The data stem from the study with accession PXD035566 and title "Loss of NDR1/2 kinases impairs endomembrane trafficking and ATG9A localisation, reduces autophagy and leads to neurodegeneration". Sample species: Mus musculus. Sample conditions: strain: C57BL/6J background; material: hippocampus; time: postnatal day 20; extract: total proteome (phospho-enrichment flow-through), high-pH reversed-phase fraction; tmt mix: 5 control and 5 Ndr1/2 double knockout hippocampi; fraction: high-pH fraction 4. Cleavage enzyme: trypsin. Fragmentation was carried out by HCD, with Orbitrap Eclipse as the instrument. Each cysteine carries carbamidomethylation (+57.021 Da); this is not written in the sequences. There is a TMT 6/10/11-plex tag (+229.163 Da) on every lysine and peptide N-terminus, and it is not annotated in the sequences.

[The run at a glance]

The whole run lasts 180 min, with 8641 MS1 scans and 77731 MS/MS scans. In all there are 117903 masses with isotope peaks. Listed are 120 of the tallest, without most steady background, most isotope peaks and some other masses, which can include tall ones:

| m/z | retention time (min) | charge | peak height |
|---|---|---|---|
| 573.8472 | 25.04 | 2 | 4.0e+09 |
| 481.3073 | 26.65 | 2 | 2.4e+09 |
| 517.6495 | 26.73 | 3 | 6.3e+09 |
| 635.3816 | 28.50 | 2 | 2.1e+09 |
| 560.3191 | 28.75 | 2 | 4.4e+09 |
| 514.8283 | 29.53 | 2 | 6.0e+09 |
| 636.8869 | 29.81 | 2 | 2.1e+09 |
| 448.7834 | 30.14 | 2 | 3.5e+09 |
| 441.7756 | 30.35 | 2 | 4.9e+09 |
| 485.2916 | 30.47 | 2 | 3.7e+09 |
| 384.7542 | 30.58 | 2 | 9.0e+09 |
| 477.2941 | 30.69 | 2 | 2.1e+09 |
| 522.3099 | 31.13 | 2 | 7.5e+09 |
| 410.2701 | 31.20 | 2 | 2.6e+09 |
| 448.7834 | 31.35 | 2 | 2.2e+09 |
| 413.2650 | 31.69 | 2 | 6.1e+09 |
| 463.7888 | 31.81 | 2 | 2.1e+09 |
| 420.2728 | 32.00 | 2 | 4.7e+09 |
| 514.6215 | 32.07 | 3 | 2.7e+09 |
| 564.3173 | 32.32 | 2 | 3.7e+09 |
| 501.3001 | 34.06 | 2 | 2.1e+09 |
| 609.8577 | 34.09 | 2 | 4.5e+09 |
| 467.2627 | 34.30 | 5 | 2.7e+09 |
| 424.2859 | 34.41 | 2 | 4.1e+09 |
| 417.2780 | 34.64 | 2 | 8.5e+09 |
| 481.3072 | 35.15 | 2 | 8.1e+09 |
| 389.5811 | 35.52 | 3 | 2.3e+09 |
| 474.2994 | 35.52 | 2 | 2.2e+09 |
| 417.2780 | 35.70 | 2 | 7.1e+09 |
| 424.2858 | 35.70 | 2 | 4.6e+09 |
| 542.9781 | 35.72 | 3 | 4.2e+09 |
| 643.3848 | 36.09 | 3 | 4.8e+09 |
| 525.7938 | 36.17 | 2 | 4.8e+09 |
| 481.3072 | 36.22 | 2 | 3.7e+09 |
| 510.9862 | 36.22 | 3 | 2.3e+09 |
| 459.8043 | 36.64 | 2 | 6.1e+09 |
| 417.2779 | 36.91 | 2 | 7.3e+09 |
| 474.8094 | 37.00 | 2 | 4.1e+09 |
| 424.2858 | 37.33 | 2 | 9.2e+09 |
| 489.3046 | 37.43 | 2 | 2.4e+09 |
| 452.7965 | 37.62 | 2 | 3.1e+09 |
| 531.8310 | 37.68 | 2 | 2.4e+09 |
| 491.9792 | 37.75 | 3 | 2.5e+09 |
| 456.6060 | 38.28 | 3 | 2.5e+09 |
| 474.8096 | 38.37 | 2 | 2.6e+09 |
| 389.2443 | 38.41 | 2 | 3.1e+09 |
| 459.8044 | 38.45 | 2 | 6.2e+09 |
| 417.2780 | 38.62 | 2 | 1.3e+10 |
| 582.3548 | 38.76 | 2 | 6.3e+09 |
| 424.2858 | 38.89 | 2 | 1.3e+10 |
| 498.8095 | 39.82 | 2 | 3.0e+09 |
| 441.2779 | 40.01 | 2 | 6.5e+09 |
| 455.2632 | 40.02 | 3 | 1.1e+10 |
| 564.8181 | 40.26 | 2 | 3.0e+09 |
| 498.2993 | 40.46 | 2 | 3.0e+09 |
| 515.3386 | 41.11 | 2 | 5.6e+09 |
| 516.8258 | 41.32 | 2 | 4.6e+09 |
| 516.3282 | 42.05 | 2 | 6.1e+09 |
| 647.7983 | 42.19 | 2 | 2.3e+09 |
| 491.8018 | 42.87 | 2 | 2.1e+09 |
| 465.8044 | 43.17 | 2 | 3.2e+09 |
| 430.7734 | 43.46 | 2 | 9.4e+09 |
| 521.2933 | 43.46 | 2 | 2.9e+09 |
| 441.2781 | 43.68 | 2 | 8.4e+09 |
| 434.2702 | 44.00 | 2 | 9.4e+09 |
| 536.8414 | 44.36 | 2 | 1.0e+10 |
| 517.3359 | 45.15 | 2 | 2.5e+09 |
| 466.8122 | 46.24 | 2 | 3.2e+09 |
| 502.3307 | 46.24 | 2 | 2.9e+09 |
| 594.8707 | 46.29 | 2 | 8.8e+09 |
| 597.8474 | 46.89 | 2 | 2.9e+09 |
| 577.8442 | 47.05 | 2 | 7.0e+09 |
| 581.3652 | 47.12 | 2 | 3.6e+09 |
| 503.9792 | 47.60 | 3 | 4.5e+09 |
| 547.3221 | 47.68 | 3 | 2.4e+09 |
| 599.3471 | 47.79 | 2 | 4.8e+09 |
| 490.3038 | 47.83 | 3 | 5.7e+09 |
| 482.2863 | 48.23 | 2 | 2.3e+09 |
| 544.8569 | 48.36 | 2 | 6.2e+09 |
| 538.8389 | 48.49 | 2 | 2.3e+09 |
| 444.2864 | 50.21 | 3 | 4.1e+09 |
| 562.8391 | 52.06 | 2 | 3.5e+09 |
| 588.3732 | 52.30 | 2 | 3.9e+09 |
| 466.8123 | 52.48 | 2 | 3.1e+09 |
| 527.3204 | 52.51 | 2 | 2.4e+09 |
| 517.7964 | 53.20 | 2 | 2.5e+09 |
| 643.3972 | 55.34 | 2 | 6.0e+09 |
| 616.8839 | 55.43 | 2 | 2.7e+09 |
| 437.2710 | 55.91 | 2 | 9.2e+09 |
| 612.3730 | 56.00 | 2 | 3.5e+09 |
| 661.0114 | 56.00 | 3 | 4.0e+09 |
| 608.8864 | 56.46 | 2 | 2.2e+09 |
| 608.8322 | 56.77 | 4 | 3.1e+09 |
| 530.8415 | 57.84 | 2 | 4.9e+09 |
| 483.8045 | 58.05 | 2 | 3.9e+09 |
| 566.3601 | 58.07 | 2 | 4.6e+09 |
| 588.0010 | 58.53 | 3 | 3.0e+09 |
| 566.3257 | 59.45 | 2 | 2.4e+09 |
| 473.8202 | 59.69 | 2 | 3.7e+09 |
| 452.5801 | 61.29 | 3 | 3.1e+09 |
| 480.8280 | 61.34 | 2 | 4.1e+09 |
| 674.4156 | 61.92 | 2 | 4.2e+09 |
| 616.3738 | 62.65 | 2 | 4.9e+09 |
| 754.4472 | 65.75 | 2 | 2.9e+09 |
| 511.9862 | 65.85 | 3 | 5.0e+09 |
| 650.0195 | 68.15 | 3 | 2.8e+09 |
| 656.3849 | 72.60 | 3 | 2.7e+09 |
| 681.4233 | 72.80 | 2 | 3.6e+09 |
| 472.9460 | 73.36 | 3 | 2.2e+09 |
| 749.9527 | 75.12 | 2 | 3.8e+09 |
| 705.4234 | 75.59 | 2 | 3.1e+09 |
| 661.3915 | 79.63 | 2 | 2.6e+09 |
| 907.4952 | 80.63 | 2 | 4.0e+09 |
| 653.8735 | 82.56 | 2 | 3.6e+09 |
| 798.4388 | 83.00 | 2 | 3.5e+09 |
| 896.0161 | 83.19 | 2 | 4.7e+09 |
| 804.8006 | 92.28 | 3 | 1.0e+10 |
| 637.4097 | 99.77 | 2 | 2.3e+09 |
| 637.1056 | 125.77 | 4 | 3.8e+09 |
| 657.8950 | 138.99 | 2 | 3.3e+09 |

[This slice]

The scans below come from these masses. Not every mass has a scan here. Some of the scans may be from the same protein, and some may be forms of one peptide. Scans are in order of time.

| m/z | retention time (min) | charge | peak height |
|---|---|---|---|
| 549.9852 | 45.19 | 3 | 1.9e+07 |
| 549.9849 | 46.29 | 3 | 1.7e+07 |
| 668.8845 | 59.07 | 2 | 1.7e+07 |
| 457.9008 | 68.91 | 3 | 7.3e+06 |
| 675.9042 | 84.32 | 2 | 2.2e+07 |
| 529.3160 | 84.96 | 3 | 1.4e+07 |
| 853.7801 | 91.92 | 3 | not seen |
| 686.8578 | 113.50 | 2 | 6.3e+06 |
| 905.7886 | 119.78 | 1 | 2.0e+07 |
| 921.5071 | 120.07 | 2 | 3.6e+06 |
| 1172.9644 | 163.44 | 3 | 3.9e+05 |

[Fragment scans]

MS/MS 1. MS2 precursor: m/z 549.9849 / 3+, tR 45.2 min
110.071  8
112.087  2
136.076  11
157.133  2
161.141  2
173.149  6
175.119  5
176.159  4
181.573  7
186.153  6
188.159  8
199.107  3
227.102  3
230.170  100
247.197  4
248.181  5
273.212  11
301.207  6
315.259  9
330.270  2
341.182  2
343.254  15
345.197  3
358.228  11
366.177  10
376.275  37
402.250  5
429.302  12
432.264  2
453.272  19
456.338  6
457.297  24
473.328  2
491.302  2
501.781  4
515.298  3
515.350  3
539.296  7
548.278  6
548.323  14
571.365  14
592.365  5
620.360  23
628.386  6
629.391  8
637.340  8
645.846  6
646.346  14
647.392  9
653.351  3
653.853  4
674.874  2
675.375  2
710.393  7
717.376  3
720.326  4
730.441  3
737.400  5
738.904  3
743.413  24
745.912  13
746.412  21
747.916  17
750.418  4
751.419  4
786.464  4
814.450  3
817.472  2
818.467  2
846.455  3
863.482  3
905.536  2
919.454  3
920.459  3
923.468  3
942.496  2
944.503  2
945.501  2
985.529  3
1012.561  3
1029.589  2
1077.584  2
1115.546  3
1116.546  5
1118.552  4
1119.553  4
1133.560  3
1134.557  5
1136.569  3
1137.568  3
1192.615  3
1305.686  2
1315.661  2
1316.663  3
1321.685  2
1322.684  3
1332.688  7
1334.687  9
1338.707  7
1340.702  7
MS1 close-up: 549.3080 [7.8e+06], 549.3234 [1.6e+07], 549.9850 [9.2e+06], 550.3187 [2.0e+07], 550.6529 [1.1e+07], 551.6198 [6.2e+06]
Annotation: R-17 immonium at 112.087; whole tag at 230.170; a1 at 315.259; b1 at 343.254; y1 at 376.275; y6^2+ at 453.272; b2 at 456.338; y7-18^2+ at 501.781; y2-17 at 515.350; y8^2+ at 539.296; b3 at 571.365; b4 at 628.386; y3-17 at 629.391; y10^2+ at 653.351; y4-17 at 730.441; b5 at 743.413; b6 at 814.450; y5-17 at 817.472; y6 at 905.536; y8 at 1077.584; y9 at 1192.615; y10 at 1305.686
Candidate sequences:
- LLN(deam)GDASTNRK	confident, 99%

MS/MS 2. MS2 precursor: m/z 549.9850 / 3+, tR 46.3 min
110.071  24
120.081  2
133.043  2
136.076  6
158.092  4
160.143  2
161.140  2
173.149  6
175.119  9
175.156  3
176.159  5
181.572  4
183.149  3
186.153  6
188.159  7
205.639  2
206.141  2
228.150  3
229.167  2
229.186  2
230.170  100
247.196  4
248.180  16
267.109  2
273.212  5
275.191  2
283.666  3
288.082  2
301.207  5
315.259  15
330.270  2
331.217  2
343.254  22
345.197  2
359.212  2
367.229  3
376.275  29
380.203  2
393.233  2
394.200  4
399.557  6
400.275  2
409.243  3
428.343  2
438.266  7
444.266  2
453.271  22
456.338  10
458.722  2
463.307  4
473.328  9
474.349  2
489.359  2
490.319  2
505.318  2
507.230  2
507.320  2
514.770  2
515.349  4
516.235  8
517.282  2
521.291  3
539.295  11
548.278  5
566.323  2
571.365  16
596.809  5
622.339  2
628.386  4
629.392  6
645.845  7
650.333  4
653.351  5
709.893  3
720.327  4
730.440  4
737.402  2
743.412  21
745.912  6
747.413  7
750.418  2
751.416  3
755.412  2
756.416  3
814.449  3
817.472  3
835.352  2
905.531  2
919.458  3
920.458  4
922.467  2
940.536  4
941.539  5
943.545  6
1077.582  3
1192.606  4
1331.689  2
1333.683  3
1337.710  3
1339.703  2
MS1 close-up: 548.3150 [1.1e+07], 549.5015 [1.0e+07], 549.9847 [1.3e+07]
Same precursor as scan 1. Recurring here: scan 1's b6, y1, y6, y6^2+, y8, y8^2+, y9 and y10^2+.
Annotation: whole tag at 230.170; int(N(deam)GD) at 288.082; a1 at 315.259; b1 at 343.254; y1 at 376.275; y5-17^2+ at 409.243; a2 at 428.343; y6-18^2+ at 444.266; y6^2+ at 453.271; b2 at 456.338; y2-17 at 515.349; y8^2+ at 539.295; b3 at 571.365; y9^2+ at 596.809; b4 at 628.386; y3-17 at 629.392; y10^2+ at 653.351; y4-17 at 730.440; b5 at 743.412; b6 at 814.449; y5-17 at 817.472; y6 at 905.531; y8 at 1077.582; y9 at 1192.606
Candidate sequences:
- LLN(deam)GDASTNRK	confident, 99%

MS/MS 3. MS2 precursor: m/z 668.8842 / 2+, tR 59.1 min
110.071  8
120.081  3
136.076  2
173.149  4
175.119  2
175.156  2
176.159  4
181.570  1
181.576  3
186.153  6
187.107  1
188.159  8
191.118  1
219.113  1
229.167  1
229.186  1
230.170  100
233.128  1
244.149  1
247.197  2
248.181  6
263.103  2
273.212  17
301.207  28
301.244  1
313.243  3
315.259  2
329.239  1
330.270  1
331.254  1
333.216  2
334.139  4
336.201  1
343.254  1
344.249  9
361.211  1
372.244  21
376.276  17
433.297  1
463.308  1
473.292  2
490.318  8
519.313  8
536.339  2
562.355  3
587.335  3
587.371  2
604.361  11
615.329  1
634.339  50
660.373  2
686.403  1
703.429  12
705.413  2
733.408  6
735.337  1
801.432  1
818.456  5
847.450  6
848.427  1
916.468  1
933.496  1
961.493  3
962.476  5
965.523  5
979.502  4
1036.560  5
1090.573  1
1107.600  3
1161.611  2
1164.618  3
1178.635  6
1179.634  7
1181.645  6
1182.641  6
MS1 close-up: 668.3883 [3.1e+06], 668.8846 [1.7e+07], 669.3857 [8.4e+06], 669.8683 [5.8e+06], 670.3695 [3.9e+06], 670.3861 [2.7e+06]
Annotation: F immonium at 120.081; int(AF-28) at 191.118; int(AF) at 219.113; whole tag at 230.170; int(FD) at 263.103; a1 at 273.212; b1 at 301.207; int(AFD) at 334.139; a2 at 344.249; b2 at 372.244; y1 at 376.276; y2-17 at 473.292; y2 at 490.318; b3 at 519.313; y3-17 at 587.335; y3 at 604.361; b4 at 634.339; prec-17^2+ at 660.373; y4-17 at 686.403; y4 at 703.429; a5 at 705.413; b5 at 733.408; y5-17 at 801.432; y5 at 818.456; b6 at 847.450; a7 at 933.496; b7 at 961.493; y6 at 965.523; y7 at 1036.560
Candidate sequences:
- AAFDVNNK	confident, 99%

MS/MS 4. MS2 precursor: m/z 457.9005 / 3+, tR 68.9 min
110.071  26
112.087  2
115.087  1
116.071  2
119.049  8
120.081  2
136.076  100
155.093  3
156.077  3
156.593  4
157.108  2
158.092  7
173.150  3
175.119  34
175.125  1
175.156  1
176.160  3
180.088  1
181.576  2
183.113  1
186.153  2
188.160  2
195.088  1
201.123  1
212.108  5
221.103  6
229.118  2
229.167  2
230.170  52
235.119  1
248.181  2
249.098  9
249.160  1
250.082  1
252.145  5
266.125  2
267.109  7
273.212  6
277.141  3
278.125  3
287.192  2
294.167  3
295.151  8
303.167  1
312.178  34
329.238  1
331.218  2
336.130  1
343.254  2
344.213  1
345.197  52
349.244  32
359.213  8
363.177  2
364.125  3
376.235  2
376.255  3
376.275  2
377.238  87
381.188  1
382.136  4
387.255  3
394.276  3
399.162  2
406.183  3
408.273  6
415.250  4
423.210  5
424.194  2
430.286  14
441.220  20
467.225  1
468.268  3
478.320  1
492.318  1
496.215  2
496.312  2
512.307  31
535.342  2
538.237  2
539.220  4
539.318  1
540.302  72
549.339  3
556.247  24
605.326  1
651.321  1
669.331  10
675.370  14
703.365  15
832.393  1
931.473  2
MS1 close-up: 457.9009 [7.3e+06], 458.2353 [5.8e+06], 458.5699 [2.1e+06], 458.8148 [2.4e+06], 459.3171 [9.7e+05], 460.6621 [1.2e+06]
Annotation: H immonium at 110.071; R-17 immonium at 112.087; F immonium at 120.081; Y immonium at 136.076; y2^2+ at 156.593; y1-18 at 157.108; y1-17 at 158.092; y1 at 175.119; int(LD-28) at 201.123; y3-18^2+ at 212.108; int(LD) at 229.118; whole tag at 230.170; int(EH-18) at 249.098; int(EH) at 267.109; y2-18 at 294.167; y2-17 at 295.151; y2 at 312.178; a1 at 349.244; int(DEH-18) at 364.125; b1 at 377.238; int(DEH) at 382.136; y3-18 at 423.210; y3-17 at 424.194; y3 at 441.220; a2 at 512.307; y4-18 at 538.237; y4-17 at 539.220; b2 at 540.302; y4 at 556.247; y5-18 at 651.321; y5 at 669.331; a3 at 675.370; b3 at 703.365; y6 at 832.393; b5 at 931.473
Candidate sequences:
- FYYLDEHR	confident, 99%

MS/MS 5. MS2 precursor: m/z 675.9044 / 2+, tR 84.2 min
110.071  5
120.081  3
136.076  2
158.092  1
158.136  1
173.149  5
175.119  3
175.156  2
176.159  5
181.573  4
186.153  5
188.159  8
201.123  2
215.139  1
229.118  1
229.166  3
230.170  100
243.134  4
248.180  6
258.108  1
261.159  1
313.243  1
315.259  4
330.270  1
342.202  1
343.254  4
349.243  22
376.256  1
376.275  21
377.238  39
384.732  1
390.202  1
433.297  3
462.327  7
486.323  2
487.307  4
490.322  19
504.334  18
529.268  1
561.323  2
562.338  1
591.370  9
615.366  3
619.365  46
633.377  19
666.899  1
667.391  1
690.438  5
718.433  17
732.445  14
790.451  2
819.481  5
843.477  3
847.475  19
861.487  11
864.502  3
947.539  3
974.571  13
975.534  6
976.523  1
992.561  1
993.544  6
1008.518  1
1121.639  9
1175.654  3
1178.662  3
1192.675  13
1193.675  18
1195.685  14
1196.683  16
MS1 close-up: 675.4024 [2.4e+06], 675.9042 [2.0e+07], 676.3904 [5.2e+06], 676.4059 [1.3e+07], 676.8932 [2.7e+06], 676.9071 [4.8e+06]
Annotation: F immonium at 120.081; int(EV-28) at 201.123; int(LE-28) at 215.139; int(EV) at 229.118; whole tag at 230.170; int(LE) at 243.134; int(EQ) at 258.108; int(LEV) at 342.202; a1 at 349.243; y1 at 376.275; b1 at 377.238; a2 at 462.327; y2-18 at 486.323; y2-17 at 487.307; b2 at 490.322; y2 at 504.334; a3 at 591.370; y3-18 at 615.366; b3 at 619.365; y3 at 633.377; prec-18^2+ at 666.899; prec-17^2+ at 667.391; a4 at 690.438; b4 at 718.433; y4 at 732.445; a5 at 819.481; y5-18 at 843.477; b5 at 847.475; y5 at 861.487; a6 at 947.539; y6 at 974.571; b6 at 975.534
Candidate sequences:
- FLEVEQK	confident, 99%

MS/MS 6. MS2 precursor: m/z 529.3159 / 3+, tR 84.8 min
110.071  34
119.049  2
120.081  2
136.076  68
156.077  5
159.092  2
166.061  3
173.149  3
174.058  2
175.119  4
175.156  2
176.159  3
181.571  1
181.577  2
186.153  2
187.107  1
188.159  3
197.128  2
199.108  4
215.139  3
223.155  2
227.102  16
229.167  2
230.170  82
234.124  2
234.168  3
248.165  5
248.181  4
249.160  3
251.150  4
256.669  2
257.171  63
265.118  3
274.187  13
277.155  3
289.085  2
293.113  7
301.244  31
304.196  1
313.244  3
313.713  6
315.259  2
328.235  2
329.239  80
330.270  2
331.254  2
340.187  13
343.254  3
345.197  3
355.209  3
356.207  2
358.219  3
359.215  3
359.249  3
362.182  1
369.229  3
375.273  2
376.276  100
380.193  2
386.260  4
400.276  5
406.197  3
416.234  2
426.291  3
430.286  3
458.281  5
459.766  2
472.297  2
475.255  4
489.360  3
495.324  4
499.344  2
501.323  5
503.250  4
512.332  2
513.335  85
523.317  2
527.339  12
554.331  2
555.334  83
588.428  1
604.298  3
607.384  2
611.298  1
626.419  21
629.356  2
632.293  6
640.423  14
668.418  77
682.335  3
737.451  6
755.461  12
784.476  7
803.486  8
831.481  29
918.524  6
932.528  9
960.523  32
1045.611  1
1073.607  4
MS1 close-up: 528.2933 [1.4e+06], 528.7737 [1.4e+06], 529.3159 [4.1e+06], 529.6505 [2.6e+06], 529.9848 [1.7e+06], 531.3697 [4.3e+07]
Annotation: H immonium at 110.071; Y immonium at 136.076; int(PE-28) at 199.108; int(IH-28) at 223.155; int(PE) at 227.102; whole tag at 230.170; int(LY-28) at 249.160; int(IH) at 251.150; y2^2+ at 257.171; int(YE-28) at 265.118; int(LY) at 277.155; int(YE) at 293.113; a1 at 301.244; y3^2+ at 313.713; b1 at 329.239; int(PEL) at 340.187; y1-17 at 359.249; int(EIH-18) at 362.182; y4-18^2+ at 369.229; y1 at 376.276; int(EIH) at 380.193; int(ELY) at 406.197; b2 at 426.291; y5^2+ at 459.766; y2-18 at 495.324; int(PELY) at 503.250; y2 at 513.335; prec-18^3+ at 523.317; a3 at 527.339; b3 at 555.334; y3 at 626.419; y8^2+ at 629.356; int(PELYE) at 632.293; a4 at 640.423; b4 at 668.418; y4-18 at 737.451; y4 at 755.461; a5 at 803.486; b5 at 831.481; y5 at 918.524; a6 at 932.528; b6 at 960.523; a7 at 1045.611; b7 at 1073.607
Candidate sequences:
- VPELYEIHK	confident, 99%

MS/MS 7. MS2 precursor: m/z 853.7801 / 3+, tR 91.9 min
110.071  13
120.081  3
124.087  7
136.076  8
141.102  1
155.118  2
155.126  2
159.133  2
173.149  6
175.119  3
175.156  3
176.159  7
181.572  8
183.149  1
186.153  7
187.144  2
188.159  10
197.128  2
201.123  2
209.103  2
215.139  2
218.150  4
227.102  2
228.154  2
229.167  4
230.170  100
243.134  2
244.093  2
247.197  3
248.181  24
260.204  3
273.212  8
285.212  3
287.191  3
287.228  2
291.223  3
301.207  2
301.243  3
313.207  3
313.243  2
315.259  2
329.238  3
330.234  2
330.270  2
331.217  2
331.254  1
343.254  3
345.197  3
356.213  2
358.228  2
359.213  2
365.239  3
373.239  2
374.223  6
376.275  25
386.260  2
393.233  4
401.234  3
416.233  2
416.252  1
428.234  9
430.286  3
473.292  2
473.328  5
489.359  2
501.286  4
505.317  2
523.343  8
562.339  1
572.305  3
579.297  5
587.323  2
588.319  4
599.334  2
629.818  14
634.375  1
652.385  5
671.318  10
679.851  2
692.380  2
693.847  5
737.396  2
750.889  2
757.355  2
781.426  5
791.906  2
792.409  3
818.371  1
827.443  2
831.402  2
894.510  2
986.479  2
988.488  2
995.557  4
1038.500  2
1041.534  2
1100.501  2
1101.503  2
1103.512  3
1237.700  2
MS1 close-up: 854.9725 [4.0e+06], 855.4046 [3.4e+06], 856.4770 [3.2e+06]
Annotation: no ion series assigned
Candidate sequences: no reliable match

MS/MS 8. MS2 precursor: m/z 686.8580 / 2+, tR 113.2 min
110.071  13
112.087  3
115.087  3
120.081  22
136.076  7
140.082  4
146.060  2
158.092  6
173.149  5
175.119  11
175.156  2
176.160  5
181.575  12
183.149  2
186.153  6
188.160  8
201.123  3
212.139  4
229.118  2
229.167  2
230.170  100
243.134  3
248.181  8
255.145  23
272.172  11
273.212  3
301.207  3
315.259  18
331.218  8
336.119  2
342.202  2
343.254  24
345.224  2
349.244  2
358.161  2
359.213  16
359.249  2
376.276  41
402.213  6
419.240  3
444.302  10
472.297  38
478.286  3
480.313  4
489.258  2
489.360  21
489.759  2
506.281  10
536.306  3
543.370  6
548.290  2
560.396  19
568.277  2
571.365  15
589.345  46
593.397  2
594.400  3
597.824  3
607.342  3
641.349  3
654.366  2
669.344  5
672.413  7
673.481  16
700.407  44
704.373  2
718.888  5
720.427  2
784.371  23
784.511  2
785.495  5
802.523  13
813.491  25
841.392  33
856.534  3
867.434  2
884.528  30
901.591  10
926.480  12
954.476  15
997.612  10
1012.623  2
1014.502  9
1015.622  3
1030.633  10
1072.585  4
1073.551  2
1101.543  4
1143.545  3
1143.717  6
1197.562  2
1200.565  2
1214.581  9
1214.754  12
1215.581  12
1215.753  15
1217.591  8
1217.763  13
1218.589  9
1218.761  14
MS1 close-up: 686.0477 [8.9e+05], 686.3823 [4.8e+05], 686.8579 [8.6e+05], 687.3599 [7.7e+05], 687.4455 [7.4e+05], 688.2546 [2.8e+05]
Annotation: R-17 immonium at 112.087; F immonium at 120.081; Y immonium at 136.076; y1-17 at 158.092; y1 at 175.119; whole tag at 230.170; y2-17 at 255.145; y2 at 272.172; a1 at 331.218; int(YDG) at 336.119; b1 at 359.213; y3-17 at 402.213; y3 at 419.240; a2 at 478.286; b2 at 506.281; y5 at 589.345; a3 at 641.349; b3 at 669.344; y6 at 704.373; b4 at 784.371; b5 at 841.392; y7 at 867.434; a6 at 926.480; b6 at 954.476; y8 at 1014.502; a7 at 1073.551; b7 at 1101.543
Candidate sequences:
- EFYDGLFPR	confident, 99%
Likely interfering peptide: LEVELALK (2+), giving y1 at 376.276; b2 at 472.297; y2 at 489.360; y3 at 560.396; b3 at 571.365; y4 at 673.481; b4 at 700.407; y5 at 802.523; b5 at 813.491; b6 at 884.528; y6 at 901.591; b7 at 997.612; y7 at 1030.633

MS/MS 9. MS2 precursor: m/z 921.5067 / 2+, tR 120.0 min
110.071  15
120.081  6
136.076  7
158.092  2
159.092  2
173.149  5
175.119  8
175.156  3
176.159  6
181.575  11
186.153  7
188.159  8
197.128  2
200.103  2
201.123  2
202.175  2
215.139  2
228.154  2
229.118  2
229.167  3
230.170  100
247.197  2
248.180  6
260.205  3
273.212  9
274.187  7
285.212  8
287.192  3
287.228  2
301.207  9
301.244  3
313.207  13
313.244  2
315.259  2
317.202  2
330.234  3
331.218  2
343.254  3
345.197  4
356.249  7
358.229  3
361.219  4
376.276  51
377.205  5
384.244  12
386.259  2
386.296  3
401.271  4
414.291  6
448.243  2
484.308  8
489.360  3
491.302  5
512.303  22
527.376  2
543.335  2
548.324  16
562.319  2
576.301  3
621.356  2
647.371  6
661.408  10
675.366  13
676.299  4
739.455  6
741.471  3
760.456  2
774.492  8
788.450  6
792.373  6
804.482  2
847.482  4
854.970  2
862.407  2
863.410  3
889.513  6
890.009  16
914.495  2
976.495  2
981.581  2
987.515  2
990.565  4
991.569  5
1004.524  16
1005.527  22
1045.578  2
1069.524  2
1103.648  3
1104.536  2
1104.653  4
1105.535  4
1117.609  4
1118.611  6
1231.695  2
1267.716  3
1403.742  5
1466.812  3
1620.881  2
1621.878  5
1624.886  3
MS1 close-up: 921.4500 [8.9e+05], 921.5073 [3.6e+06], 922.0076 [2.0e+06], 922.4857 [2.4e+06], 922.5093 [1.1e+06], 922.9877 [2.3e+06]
Annotation: Y immonium at 136.076; whole tag at 230.170; y1 at 376.276; b1 at 377.205; b2-64 at 384.244; b2 at 448.243; y2 at 491.302; b3-64 at 512.303; y3 at 548.324; b3 at 576.301; y4 at 661.408; b4-64 at 675.366; y5 at 774.492; b5-64 at 788.450; y6 at 889.513; y7 at 990.565; b7-64 at 1004.524; y8 at 1103.648; y8 13C at 1104.653; b8-64 at 1117.609
Candidate sequences:
- M(ox)AQYLTDILGDK	confident, 99%

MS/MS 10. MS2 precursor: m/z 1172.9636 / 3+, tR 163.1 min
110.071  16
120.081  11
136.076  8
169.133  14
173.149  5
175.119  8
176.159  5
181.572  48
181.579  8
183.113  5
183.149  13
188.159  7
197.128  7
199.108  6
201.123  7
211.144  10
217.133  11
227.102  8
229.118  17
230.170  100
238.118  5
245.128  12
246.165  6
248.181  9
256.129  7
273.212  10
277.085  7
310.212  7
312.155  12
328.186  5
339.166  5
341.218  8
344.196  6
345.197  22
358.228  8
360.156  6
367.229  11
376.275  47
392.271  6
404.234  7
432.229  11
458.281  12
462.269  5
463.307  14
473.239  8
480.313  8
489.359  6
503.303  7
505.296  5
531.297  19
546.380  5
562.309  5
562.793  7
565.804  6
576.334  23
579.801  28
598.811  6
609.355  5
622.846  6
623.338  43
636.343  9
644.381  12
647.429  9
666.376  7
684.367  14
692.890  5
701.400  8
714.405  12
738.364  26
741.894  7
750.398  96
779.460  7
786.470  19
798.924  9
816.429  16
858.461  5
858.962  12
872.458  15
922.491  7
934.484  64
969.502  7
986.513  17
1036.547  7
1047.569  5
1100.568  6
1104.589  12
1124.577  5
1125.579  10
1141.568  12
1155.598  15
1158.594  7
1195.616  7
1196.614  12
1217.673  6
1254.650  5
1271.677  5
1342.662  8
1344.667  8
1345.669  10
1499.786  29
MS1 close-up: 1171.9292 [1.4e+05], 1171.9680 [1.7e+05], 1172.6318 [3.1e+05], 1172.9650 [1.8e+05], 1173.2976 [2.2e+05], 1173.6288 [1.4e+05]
Annotation: F immonium at 120.081; int(PV-28) at 169.133; int(LP-28) at 183.149; int(PV) at 197.128; int(ID-28) at 201.123; int(LP) at 211.144; int(PF-28) at 217.133; int(ID) at 229.118; whole tag at 230.170; int(PF) at 245.128; int(LPV) at 310.212; int(PVD) at 312.155; int(VEV) at 328.186; int(PFV) at 344.196; b1 at 345.197; int(DPF) at 360.156; y1 at 376.275; a2 at 404.234; b2 at 432.229; y2 at 463.307; int(IDPF) at 473.239; a3 at 503.303; b3 at 531.297; b9^2+ at 579.801; y3 at 623.338; b10^2+ at 636.343; b4 at 644.381; b11-17^2+ at 684.367; b11^2+ at 692.890; b5 at 701.400; y4 at 738.364; b12^2+ at 750.398; b13^2+ at 798.924; b6 at 816.429; b14^2+ at 872.458; y6 at 934.484; b16^2+ at 986.513; y7 at 1047.569; b18^2+ at 1100.568; y8 at 1104.589; b9-17 at 1141.568; b9 at 1158.594; y9 at 1217.673; b10-17 at 1254.650; b10 at 1271.677; b12 at 1499.786
Candidate sequences:
- DSVLGDRGEIIDPFVEVEVIGLPVDCSK picked at isotope +1	confident, 99%

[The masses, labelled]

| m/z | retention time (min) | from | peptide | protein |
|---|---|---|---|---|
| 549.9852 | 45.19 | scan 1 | LLN(deam)GDASTNRK | Plch2 |
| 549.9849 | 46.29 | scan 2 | LLN(deam)GDASTNRK | Plch2 |
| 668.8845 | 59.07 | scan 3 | AAFDVNNK | Bcr |
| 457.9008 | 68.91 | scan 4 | FYYLDEHR | Plch2 |
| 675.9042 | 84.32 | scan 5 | FLEVEQK | Plch2 |
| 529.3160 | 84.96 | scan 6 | VPELYEIHK | Bcr |
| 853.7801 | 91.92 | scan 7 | not assigned | - |
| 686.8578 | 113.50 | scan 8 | EFYDGLFPR | Bcr |
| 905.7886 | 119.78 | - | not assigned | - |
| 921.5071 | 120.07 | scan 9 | M(ox)AQYLTDILGDK | Plch2 |
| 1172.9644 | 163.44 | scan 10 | DSVLGDRGEIIDPFVEVEVIGLPVDCSK picked at isotope +1 | Plch2 |

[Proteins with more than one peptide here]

- Scans 1, 2, 4, 5, 9 and 10: 5 peptides of 1-phosphatidylinositol 4,5-bisphosphate phosphodiesterase eta-2 (Plch2, A2AP18). These scans cover residues 142-149, 340-346, 505-516, 575-585 and 856-883 of its 1501 residues.
- Scans 3, 6 and 8: 3 peptides of Breakpoint cluster region protein (Bcr, Q6PAJ1). These scans cover residues 549-566 and 1102-1109 of its 1270 residues.